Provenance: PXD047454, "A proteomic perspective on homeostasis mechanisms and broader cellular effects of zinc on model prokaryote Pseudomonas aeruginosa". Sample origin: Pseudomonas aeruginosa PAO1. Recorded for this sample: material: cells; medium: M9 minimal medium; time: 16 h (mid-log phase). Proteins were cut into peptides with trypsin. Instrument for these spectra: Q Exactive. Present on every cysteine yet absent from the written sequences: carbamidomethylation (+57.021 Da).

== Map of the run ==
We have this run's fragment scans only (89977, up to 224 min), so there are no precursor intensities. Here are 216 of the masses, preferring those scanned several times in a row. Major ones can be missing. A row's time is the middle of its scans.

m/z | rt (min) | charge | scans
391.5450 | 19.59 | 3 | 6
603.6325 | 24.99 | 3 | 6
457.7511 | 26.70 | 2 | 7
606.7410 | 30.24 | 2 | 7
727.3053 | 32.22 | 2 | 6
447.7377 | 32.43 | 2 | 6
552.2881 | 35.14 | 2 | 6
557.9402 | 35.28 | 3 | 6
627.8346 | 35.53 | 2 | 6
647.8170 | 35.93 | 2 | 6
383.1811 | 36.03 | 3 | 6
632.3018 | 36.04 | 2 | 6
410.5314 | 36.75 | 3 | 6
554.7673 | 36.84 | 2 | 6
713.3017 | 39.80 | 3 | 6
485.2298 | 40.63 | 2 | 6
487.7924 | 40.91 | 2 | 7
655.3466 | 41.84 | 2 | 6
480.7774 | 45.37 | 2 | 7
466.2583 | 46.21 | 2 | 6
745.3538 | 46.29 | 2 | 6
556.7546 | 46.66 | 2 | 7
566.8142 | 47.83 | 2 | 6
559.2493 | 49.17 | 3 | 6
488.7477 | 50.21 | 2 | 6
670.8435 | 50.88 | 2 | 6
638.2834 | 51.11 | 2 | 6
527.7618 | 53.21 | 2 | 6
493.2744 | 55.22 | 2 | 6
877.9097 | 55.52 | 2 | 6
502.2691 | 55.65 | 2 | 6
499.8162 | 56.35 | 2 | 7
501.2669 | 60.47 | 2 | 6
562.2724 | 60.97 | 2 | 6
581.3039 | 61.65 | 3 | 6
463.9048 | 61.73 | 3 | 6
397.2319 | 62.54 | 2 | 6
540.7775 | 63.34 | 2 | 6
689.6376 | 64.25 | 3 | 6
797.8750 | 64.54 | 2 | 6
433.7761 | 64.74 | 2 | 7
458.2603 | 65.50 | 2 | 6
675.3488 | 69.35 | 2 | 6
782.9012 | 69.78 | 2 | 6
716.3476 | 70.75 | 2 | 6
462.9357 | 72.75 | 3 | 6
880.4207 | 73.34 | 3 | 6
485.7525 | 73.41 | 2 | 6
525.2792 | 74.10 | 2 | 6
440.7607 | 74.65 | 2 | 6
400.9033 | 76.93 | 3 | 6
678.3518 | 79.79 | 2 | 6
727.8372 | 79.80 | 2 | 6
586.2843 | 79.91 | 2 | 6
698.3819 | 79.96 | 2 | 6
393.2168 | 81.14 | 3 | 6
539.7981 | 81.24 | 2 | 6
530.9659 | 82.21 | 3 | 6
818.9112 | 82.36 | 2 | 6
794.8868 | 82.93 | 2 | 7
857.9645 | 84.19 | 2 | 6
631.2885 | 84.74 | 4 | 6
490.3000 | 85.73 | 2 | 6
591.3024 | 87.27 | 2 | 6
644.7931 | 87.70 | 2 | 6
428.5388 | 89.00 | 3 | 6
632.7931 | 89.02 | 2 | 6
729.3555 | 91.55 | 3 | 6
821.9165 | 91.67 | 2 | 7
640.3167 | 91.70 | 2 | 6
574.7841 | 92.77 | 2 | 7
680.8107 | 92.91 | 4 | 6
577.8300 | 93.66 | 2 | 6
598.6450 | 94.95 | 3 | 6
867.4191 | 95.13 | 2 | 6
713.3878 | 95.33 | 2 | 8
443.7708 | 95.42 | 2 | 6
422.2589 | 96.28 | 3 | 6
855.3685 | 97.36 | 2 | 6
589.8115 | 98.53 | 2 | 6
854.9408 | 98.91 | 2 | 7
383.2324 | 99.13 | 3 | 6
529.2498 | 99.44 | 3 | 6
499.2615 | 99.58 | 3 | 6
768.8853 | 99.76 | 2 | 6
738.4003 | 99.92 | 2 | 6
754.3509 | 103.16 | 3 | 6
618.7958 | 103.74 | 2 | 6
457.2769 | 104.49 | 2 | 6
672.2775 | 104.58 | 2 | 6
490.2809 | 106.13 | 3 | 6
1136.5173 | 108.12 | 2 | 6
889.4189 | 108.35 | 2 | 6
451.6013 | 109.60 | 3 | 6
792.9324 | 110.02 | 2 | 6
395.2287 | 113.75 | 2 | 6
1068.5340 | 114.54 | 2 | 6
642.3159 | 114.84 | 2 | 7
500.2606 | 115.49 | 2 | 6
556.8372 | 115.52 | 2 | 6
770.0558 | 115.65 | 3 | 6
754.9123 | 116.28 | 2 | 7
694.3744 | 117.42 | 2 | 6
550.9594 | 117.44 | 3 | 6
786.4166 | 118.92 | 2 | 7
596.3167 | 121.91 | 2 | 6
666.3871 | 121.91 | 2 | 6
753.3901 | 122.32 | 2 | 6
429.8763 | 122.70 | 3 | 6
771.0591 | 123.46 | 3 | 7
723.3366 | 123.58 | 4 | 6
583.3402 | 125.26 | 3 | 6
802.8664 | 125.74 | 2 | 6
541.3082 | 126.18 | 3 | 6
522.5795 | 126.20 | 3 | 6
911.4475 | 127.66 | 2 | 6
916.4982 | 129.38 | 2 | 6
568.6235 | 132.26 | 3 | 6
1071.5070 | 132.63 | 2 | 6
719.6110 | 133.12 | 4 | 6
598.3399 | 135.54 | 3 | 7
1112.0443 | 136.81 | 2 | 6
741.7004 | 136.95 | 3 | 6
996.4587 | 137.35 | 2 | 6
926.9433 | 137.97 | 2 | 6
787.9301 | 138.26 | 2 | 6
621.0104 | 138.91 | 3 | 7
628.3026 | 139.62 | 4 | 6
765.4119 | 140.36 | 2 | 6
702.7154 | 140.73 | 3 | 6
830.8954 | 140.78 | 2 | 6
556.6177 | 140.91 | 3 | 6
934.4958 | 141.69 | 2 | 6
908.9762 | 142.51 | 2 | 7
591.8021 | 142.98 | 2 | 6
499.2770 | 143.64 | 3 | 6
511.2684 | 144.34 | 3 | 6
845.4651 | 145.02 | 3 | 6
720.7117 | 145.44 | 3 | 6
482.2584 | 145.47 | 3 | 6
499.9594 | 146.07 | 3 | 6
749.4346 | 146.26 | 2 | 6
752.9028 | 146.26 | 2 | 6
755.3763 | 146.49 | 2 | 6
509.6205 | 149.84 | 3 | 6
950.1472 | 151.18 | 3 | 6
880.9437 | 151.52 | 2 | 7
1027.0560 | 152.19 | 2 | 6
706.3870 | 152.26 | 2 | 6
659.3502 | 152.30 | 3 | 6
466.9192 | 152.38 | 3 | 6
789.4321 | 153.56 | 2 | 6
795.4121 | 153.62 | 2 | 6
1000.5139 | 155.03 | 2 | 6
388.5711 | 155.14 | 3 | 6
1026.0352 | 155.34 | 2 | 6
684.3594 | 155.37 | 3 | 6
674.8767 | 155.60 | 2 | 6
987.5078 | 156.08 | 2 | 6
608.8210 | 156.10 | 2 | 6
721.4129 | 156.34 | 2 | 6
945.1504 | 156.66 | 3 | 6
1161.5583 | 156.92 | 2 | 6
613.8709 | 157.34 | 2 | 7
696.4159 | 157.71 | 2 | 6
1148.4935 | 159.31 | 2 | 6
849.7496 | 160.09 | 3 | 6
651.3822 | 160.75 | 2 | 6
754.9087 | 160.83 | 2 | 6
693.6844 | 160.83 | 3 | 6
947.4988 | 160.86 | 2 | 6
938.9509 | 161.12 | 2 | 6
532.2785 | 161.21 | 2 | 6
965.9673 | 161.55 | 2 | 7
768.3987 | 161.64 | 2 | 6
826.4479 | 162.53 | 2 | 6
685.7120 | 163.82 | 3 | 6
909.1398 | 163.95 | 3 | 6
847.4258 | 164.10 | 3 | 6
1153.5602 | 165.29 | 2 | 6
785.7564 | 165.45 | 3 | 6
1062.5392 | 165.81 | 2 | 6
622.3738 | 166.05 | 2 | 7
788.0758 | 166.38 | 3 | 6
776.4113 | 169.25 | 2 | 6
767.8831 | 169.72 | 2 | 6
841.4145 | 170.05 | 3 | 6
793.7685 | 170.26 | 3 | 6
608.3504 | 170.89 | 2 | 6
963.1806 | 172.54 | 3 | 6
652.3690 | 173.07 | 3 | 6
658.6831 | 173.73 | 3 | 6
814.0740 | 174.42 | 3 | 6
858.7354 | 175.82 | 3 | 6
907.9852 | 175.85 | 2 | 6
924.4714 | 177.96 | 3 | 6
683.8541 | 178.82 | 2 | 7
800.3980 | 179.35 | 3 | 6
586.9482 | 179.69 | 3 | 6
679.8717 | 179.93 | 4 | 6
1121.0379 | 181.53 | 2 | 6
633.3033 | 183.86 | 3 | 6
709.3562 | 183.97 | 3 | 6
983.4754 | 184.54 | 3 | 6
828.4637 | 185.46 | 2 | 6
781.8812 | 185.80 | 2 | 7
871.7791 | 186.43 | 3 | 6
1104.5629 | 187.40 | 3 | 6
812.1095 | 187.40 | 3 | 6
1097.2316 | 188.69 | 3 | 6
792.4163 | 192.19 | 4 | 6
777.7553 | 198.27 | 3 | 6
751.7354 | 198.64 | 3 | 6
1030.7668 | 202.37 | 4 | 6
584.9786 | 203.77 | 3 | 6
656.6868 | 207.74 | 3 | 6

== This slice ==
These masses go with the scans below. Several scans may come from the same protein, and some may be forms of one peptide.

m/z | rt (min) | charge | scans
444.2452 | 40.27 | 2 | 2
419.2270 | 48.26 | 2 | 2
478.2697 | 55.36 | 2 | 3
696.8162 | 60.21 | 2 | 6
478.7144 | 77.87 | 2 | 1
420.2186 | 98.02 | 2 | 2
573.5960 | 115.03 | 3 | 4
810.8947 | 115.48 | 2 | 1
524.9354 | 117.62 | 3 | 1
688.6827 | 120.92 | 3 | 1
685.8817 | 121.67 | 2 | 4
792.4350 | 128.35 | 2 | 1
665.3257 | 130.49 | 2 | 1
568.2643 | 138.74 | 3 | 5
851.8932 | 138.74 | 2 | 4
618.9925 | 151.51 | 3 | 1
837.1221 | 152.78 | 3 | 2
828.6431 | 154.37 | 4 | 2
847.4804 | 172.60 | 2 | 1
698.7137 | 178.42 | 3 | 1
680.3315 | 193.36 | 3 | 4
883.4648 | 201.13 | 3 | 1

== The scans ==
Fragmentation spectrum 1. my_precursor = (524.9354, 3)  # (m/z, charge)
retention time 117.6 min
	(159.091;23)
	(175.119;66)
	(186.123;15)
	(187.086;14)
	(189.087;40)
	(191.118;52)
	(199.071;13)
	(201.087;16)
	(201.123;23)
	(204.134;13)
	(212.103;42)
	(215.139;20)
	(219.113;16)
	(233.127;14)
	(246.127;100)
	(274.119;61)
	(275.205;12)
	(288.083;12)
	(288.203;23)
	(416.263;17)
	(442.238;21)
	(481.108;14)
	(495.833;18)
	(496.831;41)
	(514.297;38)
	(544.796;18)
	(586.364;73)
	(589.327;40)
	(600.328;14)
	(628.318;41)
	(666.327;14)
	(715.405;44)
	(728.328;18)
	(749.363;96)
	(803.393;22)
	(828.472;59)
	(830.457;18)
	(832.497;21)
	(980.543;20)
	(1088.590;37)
Matched peaks: y1 +R at 175.12, y2 +L at 288.20, y4 +PE at 514.30, y6 +WK at 828.47, y8 +PY at 1088.59, y8^2+ at 544.80, b2 +CL at 274.12, a2 at 246.13, imm W at 159.09
Best match: CLPNPYWKPELR
Est. probability: 0.99
Next best: none

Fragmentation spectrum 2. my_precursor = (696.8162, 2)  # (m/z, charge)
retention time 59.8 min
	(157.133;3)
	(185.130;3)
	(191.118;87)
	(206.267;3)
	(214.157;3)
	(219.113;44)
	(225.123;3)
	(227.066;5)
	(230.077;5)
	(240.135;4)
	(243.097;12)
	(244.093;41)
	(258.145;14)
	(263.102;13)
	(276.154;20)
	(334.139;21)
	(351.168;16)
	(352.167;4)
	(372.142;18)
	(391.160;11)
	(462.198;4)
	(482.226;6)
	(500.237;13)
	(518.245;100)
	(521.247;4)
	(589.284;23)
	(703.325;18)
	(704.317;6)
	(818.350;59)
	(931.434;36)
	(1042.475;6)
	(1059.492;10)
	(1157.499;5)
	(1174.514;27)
Matched peaks: nothing assigned
Best match: no peptide assigned

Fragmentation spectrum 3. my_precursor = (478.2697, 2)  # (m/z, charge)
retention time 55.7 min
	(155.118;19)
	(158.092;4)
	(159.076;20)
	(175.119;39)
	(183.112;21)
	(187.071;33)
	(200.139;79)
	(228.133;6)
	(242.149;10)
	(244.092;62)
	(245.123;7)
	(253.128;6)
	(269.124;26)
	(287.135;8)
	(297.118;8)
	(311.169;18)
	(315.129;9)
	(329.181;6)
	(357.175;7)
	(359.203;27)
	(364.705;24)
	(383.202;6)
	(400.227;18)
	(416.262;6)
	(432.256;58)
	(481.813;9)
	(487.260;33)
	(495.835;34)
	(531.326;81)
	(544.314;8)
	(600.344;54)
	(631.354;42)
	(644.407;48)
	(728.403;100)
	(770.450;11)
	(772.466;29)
Matched peaks: y1 +R at 175.12, y3 +LQ at 416.26, y4 +Q at 544.31, y5 +S at 631.35, y6 +P at 728.40, y6^2+ at 364.71, b2 +NL at 228.13, y1-17 at 158.09, a2 at 200.14, int. SQL-18 at 311.17, int. SQL at 329.18
Best match: NLPSQLQR
Est. probability: 0.99
Next best: none
Further peaks fit a co-eluting peptide: ADGLLSPQR (2+), giving b2 at 187.07, b3 at 244.09, b4 at 357.18, y3 at 400.23, y4 at 487.26, y5 at 600.34, y7 at 770.45

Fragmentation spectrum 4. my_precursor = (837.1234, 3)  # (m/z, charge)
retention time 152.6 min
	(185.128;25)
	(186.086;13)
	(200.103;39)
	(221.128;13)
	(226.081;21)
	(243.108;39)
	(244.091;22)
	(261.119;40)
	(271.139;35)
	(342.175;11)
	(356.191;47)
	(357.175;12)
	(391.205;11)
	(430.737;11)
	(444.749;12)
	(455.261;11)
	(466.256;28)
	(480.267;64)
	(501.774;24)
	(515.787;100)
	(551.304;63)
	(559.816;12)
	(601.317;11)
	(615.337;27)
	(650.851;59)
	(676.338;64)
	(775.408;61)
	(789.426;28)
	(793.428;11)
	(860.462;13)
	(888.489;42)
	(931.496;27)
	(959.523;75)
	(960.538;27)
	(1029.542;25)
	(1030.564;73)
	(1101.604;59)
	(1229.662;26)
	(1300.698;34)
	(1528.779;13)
Matched peaks: y9 at 960.54, b2 +QA at 200.10, b3 +A at 271.14, b4 +A at 342.18, b14^2+ at 775.41, b18^2+ at 959.52
Best match: QAAAWANRLLGNPWGTPLLEIAF
Est. probability: 0.45
Next best: none

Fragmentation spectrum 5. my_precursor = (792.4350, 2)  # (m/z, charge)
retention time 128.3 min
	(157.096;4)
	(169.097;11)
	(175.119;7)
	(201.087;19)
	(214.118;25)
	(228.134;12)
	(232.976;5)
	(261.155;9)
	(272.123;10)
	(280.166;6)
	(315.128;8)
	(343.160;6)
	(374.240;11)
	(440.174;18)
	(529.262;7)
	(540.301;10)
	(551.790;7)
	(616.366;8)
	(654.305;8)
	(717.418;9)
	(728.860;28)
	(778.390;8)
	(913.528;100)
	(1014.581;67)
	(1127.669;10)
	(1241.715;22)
Matched peaks: y3 +GGK at 261.16, y4 +L at 374.24, y6 +LE at 616.37, y7 +T at 717.42, y9 +PV at 913.53, y10 +T at 1014.58, y11 +L at 1127.67, y12 +N at 1241.72, b3 +AAA at 214.12, b4 +E at 343.16, b5-17 at 440.17, b7-17 at 654.31, int. AE at 201.09, int. NL at 228.13, int. AAE at 272.12, int. AEN at 315.13, int. PVTLE at 540.30
Best match: AAAENLTPVTLELGGK
Est. probability: 0.99
Next best: none

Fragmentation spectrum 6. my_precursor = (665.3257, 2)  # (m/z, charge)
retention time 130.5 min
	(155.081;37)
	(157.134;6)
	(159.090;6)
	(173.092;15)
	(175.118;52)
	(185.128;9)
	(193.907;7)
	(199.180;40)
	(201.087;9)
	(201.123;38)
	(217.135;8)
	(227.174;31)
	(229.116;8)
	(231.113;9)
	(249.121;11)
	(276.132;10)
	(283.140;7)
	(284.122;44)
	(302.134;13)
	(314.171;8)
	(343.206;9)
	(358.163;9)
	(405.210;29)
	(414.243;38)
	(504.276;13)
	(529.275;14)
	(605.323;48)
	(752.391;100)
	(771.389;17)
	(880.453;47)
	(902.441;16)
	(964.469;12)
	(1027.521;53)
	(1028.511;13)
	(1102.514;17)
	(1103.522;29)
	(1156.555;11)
Matched peaks: nothing assigned
Best match: unassigned
Several fragments fit a peptide of similar m/z: ATEFQFTVTER (2+), giving b2 at 173.09, y1 at 175.12, b3 at 302.13, y3 at 405.21, y4 at 504.28, y5 at 605.32, y6 at 752.39, y7 at 880.45, y8 at 1027.52

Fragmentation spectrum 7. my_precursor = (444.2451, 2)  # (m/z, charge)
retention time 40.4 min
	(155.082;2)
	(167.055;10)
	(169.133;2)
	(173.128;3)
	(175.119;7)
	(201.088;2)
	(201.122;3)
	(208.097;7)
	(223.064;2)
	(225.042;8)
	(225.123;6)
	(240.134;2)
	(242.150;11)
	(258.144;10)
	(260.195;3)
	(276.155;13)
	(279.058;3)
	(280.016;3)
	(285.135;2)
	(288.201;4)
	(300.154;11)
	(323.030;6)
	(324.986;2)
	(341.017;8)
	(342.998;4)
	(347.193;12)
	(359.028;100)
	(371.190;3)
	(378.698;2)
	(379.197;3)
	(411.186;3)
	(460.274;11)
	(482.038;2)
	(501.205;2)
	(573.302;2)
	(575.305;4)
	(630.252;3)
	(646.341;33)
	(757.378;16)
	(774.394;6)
Matched peaks: y2 +EK at 276.16, y3 +A at 347.19, y4 +L at 460.27, y5 +D at 575.31, y6 +A at 646.34, y7 +Q at 774.39, b2 +LQ at 242.15, y2-18 at 258.14, y7-17 at 757.38, y7-18^2+ at 378.70, b2-17 at 225.12, b4-17 at 411.19, int. ADL at 300.15, int. ADLA at 371.19
Best match: LQADLAEK
Est. probability: 0.99
Next best: none

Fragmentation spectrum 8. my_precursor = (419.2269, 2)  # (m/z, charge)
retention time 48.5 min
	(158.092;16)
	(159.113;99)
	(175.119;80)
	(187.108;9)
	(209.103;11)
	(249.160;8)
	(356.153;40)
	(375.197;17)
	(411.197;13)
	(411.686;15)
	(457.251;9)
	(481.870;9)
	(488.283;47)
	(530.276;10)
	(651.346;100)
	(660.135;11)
Matched peaks: y1 +R at 175.12, y3 +AE at 375.20, y4 +L at 488.28, y5 +Y at 651.35, b2 +SV at 187.11, y1-17 at 158.09, a2 at 159.11
Best match: SVYLAER
Est. probability: 0.99
Next best: none

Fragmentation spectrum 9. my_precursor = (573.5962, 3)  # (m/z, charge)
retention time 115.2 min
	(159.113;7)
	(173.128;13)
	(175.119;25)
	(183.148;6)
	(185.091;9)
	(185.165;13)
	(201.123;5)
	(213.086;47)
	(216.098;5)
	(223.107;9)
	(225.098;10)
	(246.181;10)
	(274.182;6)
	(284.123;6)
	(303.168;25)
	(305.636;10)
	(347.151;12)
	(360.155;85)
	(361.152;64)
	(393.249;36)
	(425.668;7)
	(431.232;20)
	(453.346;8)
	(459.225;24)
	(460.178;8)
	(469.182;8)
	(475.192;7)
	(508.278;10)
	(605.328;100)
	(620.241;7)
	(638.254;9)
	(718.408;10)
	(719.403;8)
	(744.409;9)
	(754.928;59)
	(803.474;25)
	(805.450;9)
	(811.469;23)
Matched peaks: y2 +VK at 246.18, y3 +F at 393.25, y4 +D at 508.28, y5 +P at 605.33, y5^2+ at 303.17, y6 +L at 718.41, y7 +S at 805.45, b4 at 475.19, b5 +Y at 638.25, b5-18 at 620.24, a2 at 223.11, int. PDF at 360.16, int. PDFV at 459.23
Best match: YSHSYM(+15.99)ESLPDFVK
Est. probability: 0.99
Next best: none

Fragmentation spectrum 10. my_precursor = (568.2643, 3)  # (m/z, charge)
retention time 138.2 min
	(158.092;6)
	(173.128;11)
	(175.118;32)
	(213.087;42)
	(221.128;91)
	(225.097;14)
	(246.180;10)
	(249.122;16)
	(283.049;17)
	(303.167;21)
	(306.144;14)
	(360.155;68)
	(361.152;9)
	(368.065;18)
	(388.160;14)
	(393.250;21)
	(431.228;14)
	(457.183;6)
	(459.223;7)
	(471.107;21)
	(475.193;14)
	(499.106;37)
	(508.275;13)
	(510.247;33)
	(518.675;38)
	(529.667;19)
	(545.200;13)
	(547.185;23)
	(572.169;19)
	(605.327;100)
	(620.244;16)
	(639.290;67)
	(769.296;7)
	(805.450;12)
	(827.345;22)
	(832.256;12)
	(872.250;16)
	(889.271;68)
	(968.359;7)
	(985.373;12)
Relative to scan 9, the neutral mass is about 16.00 Da lighter. Shared peaks include that scan's b4, y2, y3, y4, y5, y5^2+ and y7.
Matched peaks: y2 +VK at 246.18, y3 +F at 393.25, y4 +D at 508.28, y5 +P at 605.33, y5^2+ at 303.17, y7 +SL at 805.45, b3 +YSH at 388.16, b4 +S at 475.19, b6 +YM at 769.30, b8 +ES at 985.37, b4-18 at 457.18, b5-18 at 620.24, int. PDF at 360.16, int. PDFV at 459.22
Best match: YSHSYMESLPDFVK
Est. probability: 0.99
Next best: none

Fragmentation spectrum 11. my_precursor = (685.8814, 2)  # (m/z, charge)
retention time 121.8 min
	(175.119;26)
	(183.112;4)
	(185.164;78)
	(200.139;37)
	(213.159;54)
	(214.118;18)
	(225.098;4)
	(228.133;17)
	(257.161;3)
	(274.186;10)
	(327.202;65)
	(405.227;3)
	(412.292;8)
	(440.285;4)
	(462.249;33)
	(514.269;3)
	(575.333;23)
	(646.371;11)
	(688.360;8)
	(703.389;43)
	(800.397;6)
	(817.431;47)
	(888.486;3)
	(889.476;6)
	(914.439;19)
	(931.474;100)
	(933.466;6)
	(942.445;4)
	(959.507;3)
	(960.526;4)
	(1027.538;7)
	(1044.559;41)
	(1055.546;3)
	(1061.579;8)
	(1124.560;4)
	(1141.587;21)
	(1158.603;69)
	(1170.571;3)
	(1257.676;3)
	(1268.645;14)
Matched peaks: y1 +R at 175.12, y2 +V at 274.19, y3 +M at 405.23, y4 +G at 462.25, y5 +L at 575.33, y6 +A at 646.37, y7 +G at 703.39, y8 +N at 817.43, y9 +N at 931.47, y10 +L at 1044.56, y11 +N at 1158.60, y12 +V at 1257.68, b2 +IV at 213.16, b3 +N at 327.20, b4 +L at 440.29, y2-17 at 257.16, y8-17 at 800.40, y9-17 at 914.44, y10-17 at 1027.54, y10-17^2+ at 514.27, y11-17 at 1141.59, a2 at 185.16, a4 at 412.29, int. NL-28 at 200.14, int. VN at 214.12, int. NL at 228.13
Best match: IVNLNNGALGMVR
Est. probability: 0.99
Next best: none

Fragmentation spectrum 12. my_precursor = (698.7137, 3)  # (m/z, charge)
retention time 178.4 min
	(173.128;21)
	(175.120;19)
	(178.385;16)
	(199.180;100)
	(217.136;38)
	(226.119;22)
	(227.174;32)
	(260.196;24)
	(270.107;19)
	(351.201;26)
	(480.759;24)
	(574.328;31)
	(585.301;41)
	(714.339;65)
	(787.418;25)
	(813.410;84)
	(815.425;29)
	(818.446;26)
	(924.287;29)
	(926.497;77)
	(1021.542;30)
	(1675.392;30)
Matched peaks: y3 +GFK at 351.20, y5 +SF at 585.30, y6 +E at 714.34, y7 +V at 813.41, y8 +L at 926.50, b2 +LL at 227.17, a2 at 199.18
Best match: LLNKPEPGTAFLVESFGFK
Est. probability: 0.90
Next best: none

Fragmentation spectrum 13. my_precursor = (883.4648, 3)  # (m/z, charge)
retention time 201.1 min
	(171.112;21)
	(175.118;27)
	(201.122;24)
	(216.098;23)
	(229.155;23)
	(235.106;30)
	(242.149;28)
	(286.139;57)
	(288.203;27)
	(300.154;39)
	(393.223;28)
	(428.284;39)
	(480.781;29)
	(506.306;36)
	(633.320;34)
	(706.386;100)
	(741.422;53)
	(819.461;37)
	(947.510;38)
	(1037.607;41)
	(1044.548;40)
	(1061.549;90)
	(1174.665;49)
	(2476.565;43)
Matched peaks: y1 +R at 175.12, y3 +FA at 393.22, y4 +L at 506.31, y6 +EA at 706.39, y7 +L at 819.46, y10 +INQ at 1174.67, b2 +VA at 171.11, b3 +D at 286.14, b6 +IAY at 633.32, y9-17 at 1044.55, int. QS at 216.10, int. AY at 235.11, int. LQ at 242.15, int. ADI at 300.15
Best match: VADIAYLQQSQQEINQLEALFAR
Est. probability: 0.90
Next best: none

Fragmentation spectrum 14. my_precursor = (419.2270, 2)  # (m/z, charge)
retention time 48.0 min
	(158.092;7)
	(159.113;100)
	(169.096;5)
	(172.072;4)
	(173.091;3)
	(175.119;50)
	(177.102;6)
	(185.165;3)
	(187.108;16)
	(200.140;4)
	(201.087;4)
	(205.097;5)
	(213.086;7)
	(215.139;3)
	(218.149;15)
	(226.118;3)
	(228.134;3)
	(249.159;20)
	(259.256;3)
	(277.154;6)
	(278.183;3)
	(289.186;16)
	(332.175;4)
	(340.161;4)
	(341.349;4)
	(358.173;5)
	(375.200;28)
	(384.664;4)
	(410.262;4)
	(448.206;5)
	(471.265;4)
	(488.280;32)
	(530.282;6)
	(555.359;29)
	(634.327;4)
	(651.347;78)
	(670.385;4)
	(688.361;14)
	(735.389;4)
Same precursor as scan 8. The peaks in common include scan 8's b2, y1, y3, y4 and y5.
Matched peaks: y1 +R at 175.12, y3 +AE at 375.20, y4 +L at 488.28, y5 +Y at 651.35, b2 +SV at 187.11, y1-17 at 158.09, y3-17 at 358.17, b2-18 at 169.10, a2 at 159.11, int. AE-28 at 173.09, int. AE at 201.09, int. YL-28 at 249.16, int. YL at 277.15
Best match: SVYLAER
Est. probability: 0.95
Next best: none

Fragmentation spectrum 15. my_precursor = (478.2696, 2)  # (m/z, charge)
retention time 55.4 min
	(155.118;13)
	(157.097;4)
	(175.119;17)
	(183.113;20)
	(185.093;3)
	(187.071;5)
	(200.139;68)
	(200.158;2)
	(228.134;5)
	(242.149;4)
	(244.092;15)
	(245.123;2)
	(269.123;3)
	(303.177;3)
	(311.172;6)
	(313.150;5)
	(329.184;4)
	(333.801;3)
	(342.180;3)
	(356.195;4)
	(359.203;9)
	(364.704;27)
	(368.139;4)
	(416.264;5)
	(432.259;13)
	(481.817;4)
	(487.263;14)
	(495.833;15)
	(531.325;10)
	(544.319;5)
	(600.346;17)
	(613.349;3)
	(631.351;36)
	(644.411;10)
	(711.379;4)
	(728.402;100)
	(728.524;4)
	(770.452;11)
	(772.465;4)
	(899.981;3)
Same precursor as scan 3 and at about the same time. Shared peaks include that scan's b2, y1, y3, y4, y5, y6 and y6^2+.
Matched peaks: y1 +R at 175.12, y2 +Q at 303.18, y3 +L at 416.26, y4 +Q at 544.32, y5 +S at 631.35, y6 +P at 728.40, y6^2+ at 364.70, b2 +NL at 228.13, y6-17 at 711.38, y6-17^2+ at 356.20, a2 at 200.14, int. PS-28 at 157.10, int. PS at 185.09, int. QL at 242.15, int. SQL-18 at 311.17, int. PSQ at 313.15, int. SQL at 329.18
Best match: NLPSQLQR
Est. probability: 0.99
Next best: none
Further peaks fit a co-eluting peptide: ADGLLSPQR (2+), giving b2 at 187.07, b3 at 244.09, y4 at 487.26, y5 at 600.35, y7 at 770.45

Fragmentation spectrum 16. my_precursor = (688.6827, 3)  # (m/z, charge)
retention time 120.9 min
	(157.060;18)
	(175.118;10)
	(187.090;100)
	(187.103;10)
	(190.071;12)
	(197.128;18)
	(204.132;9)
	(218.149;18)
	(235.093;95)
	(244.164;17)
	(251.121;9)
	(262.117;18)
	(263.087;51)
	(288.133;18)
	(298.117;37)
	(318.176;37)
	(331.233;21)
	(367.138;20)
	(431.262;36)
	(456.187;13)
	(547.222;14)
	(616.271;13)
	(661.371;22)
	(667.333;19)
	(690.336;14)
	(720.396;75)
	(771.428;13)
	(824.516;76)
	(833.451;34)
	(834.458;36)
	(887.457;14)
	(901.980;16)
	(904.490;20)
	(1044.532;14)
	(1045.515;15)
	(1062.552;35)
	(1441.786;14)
Matched peaks: nothing assigned
Best match: none found

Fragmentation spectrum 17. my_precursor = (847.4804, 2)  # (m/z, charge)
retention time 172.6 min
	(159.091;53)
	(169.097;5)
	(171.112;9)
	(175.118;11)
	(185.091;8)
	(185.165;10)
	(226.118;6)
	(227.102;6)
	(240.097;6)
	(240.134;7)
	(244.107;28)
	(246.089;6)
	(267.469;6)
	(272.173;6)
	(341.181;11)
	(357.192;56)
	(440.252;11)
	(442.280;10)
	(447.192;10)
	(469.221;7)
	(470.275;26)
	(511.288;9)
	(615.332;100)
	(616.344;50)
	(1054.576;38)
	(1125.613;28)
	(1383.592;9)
Matched peaks: y5 at 615.33, y10 at 1054.58, y11 +A at 1125.61, b2 +LG at 171.11, b3 +W at 357.19, b4 +L at 470.28, a4 at 442.28, int. AP at 169.10, int. PE at 227.10, int. GW at 244.11, int. APTA at 341.18, int. PTAAV at 440.25, imm W at 159.09
Best match: LGWLVAPTAAVPELEK
Est. probability: 0.90
Next best: none

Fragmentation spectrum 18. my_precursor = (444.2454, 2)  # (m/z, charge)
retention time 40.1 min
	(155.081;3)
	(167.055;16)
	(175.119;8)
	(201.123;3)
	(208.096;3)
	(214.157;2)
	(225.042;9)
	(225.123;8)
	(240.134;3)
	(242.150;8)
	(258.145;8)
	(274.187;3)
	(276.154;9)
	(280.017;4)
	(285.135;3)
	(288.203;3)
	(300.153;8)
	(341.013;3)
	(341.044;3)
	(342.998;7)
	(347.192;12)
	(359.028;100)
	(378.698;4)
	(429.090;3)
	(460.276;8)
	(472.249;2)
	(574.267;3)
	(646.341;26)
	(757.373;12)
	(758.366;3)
The same precursor as scan 7 and at about the same time. Shared peaks include scan 7's b2, y2, y3, y4 and y6.
Matched peaks: y2 +EK at 276.15, y3 +A at 347.19, y4 +L at 460.28, y6 +AD at 646.34, b2 +LQ at 242.15, y2-18 at 258.15, y7-17 at 757.37, y7-18^2+ at 378.70, b2-17 at 225.12, a2 at 214.16, int. ADL at 300.15
Best match: LQADLAEK
Est. probability: 0.98
Next best: none

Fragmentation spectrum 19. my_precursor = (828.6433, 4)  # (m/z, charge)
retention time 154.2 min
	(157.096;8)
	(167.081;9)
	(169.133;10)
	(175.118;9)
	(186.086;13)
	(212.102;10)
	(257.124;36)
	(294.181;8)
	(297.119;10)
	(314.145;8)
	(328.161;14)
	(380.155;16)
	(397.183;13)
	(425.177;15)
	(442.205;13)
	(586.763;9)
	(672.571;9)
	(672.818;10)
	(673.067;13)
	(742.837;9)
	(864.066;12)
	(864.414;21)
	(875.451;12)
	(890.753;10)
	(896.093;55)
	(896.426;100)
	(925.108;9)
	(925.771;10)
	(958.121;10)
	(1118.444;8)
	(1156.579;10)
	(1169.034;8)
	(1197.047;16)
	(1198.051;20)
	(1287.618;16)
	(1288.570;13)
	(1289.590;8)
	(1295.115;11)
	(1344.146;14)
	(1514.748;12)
Matched peaks: nothing assigned
Best match: unassigned

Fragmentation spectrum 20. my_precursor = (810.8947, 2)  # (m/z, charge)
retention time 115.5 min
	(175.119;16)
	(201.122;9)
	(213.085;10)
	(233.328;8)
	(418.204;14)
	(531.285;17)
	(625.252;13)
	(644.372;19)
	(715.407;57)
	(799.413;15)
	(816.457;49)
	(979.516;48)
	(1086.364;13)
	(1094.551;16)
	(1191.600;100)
Matched peaks: y1 +R at 175.12, y3 +NE at 418.20, y4 +I at 531.29, y5 +I at 644.37, y6 +A at 715.41, y7 +T at 816.46, y8 +Y at 979.52, y9 +D at 1094.55, y10 +P at 1191.60, b2 +LS at 201.12, b6-17 at 625.25, int. PD at 213.09
Best match: LSDNPDYTAIINER
Est. probability: 0.99
Next best: none

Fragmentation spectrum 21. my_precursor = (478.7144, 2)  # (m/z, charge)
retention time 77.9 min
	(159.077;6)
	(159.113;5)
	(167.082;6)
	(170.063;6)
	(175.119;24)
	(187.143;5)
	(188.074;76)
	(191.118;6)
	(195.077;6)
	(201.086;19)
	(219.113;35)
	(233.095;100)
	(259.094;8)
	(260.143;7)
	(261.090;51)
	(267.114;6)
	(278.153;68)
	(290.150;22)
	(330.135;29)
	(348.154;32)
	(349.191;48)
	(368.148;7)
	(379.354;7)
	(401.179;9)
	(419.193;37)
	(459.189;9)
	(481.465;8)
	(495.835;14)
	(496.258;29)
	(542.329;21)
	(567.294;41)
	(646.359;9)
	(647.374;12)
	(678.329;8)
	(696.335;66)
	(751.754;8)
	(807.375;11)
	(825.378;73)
Matched peaks: y2 +MK at 278.15, y3 +A at 349.19, y4 +F at 496.26, y5 +A at 567.29, y6 +E at 696.34, y7 +E at 825.38, b2 +ME at 261.09, y2-18 at 260.14, y6-18 at 678.33, y7-18 at 807.38, a2 at 233.10, int. AF-28 at 191.12, int. EA at 201.09, int. AF at 219.11, int. EE at 259.09, int. AFA at 290.15, int. EAF at 348.15, int. EAFA at 419.19
Best match: MEEAFAMK
Est. probability: 0.99
Next best: none

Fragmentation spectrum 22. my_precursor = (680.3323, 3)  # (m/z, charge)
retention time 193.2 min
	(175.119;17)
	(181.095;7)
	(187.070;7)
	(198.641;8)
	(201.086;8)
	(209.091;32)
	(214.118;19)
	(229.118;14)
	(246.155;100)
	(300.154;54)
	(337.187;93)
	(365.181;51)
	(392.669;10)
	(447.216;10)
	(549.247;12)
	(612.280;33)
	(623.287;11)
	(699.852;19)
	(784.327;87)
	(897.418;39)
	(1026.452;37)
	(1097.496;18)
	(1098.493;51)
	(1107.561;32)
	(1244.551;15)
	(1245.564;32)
Matched peaks: y1 +R at 175.12, y2 +A at 246.16, y3^2+ +D at 181.10, y6 +GHG at 612.28, y8 +GD at 784.33, y8^2+ at 392.67, y9 +L at 897.42, y10 +E at 1026.45, y11 +A at 1097.50, y11^2+ at 549.25, y12 +F at 1244.55, b2-18 at 209.09, b4-18 at 365.18, int. DA at 187.07, int. AE at 201.09, int. LD at 229.12, int. LDA at 300.15
Best match: EPGVLDALFAELGDGHGDAR
Est. probability: 0.90
Next best: none

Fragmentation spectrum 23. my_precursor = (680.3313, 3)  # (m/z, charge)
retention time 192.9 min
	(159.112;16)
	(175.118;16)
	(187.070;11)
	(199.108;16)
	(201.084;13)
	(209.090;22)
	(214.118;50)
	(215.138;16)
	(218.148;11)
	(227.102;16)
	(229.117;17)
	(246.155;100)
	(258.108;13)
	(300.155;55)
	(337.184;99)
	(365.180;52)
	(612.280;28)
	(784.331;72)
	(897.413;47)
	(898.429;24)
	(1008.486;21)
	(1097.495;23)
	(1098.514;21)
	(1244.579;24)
Same precursor as scan 22 and at about the same time. Recurring here: scan 22's y1, y2, y6, y8, y9 and y11.
Matched peaks: y1 +R at 175.12, y2 +A at 246.16, y6 at 612.28, y8 +GD at 784.33, y9 +L at 897.41, y11 +AE at 1097.50, b2 +EP at 227.10, y18-17^2+ at 898.43, b2-18 at 209.09, b4-18 at 365.18, a2 at 199.11, int. DA at 187.07, int. LD at 229.12, int. LDA at 300.16
Best match: EPGVLDALFAELGDGHGDAR
Est. probability: 0.90
Next best: none

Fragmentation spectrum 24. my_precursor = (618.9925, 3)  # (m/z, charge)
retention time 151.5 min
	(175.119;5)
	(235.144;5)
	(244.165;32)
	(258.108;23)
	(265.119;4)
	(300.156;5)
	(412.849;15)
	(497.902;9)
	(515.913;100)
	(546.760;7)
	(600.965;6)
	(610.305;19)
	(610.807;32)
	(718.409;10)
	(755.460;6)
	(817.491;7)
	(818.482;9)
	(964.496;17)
Matched peaks: nothing assigned
Best match: unknown

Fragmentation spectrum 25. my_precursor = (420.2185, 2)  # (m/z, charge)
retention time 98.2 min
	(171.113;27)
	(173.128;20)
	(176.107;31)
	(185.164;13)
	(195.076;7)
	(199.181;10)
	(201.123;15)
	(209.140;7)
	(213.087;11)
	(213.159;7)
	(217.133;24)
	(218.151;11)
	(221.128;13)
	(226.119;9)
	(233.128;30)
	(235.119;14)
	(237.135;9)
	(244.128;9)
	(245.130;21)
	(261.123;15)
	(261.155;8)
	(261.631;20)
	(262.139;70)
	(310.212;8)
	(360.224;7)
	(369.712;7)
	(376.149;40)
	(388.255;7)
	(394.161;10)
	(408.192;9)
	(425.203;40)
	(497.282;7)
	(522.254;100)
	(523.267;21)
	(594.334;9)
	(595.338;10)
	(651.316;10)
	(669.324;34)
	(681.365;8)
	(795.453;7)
Matched peaks: y2 +DK at 262.14, y3 +Y at 425.20, y4 +P at 522.25, y4^2+ at 261.63, y5 +F at 669.32, b2 +GL at 171.11, y2-18 at 244.13, y5-18 at 651.32, int. FP-28 at 217.13, int. PY-28 at 233.13, int. FP at 245.13, int. PY at 261.12, int. PYD at 376.15, int. FPY at 408.19
Best match: GLFPYDK
Est. probability: 0.98
Next best: none
Further peaks fit a co-eluting peptide: FTVLISPHVNK (3+), giving y2 at 261.16, y3 at 360.22, y4 at 497.28, y5 at 594.33, y6 at 681.37

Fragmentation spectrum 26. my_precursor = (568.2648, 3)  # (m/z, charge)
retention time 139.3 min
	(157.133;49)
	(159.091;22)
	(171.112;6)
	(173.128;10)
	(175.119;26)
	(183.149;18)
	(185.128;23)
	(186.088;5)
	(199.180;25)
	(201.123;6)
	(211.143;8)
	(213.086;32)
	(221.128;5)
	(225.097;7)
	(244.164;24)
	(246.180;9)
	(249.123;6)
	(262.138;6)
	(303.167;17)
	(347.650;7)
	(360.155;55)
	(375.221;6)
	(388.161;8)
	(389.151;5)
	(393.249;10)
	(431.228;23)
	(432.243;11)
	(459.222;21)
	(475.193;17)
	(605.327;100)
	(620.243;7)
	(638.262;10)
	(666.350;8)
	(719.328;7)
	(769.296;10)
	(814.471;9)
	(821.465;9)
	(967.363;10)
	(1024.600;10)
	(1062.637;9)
Same precursor as scan 10. The peaks in common include that scan's b3, b4, b6, y2, y3, y5 and y5^2+.
Matched peaks: y2 +VK at 246.18, y3 +F at 393.25, y5 +PD at 605.33, y5^2+ at 303.17, b3 +YSH at 388.16, b4 +S at 475.19, b5 +Y at 638.26, b6 +M at 769.30, b5-18 at 620.24, b8-18 at 967.36, int. PDF at 360.16, int. PDFV at 459.22
Best match: YSHSYMESLPDFVK
Est. probability: 0.99
Next best: none

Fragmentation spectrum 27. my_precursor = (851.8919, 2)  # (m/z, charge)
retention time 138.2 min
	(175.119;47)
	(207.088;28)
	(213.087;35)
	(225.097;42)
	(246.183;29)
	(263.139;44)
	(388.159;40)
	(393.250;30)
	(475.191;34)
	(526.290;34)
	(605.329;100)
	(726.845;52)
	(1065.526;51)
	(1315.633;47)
The same neutral mass as scan 10, in a different charge state and at about the same time. Shared peaks include scan 10's b3, b4, y2, y3 and y5.
Matched peaks: y2 +VK at 246.18, y3 +F at 393.25, y5 +PD at 605.33, y9 at 1065.53, y11 +SY at 1315.63, y12^2+ +H at 726.85, b3 +YSH at 388.16, b4 +S at 475.19, int. SH-18 at 207.09, int. PD at 213.09, int. SH at 225.10
Best match: YSHSYMESLPDFVK
Est. probability: 0.99
Next best: none

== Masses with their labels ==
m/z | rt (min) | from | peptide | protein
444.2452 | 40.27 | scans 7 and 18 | LQADLAEK | Probable acyl-CoA dehydrogenase (Q9HX44)
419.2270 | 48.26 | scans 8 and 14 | SVYLAER | PA4465
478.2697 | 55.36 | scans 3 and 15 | NLPSQLQR | PA4465
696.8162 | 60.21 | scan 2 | unknown | -
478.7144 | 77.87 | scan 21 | MEEAFAMK | ilvI
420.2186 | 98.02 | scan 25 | GLFPYDK | ilvI
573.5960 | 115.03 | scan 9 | YSHSYM(+15.99)ESLPDFVK | ilvI
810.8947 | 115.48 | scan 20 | LSDNPDYTAIINER | calB
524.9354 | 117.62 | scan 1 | CLPNPYWKPELR | PA4465
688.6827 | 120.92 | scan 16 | unknown | -
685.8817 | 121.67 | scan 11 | IVNLNNGALGMVR | ilvI
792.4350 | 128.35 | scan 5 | AAAENLTPVTLELGGK | calB
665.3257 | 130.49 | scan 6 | unknown | -
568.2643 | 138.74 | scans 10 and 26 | YSHSYMESLPDFVK | ilvI
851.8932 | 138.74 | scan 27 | YSHSYMESLPDFVK | ilvI
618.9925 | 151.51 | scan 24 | unknown | -
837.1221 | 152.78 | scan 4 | QAAAWANRLLGNPWGTPLLEIAF (only a guess) | Carboxyltransferase domain-containing protein (A0A3S3SKU7), if the peptide is right
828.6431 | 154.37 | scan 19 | unknown | -
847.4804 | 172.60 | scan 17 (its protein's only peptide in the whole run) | LGWLVAPTAAVPELEK | Aminotransferase (A0A3M5E4M4) (rests on one peptide)
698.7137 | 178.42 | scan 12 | LLNKPEPGTAFLVESFGFK | PA4465
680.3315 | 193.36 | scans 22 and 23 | EPGVLDALFAELGDGHGDAR | Probable acyl-CoA dehydrogenase (Q9HX44)
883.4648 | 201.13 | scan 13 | VADIAYLQQSQQEINQLEALFAR | calB

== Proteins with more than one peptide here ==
- Scans 1, 3, 8, 12, 14 and 15: 4 peptides of Nucleotide-binding protein PA4465 (PA4465, Q9HVV3). These scans cover residues 63-70, 157-175, 190-201 and 259-265 of its 286 residues.
- Scans 5, 13 and 20: 3 peptides of Probable coniferyl aldehyde dehydrogenase (calB, Q9I6C8). These scans cover residues 2-24, 214-229 and 290-303 of its 476 residues.
- Scans 7, 18, 22 and 23: 2 peptides of Probable acyl-CoA dehydrogenase (PA3972, Q9HX44). These scans cover residues 149-156 and 447-466 of its 549 residues.
- Scans 9, 10, 11, 21, 25, 26 and 27: 4 peptides of Acetolactate synthase (ilvI, Q9HVA0). These scans cover residues 362-368, 472-484, 495-508 and 530-537 of its 574 residues.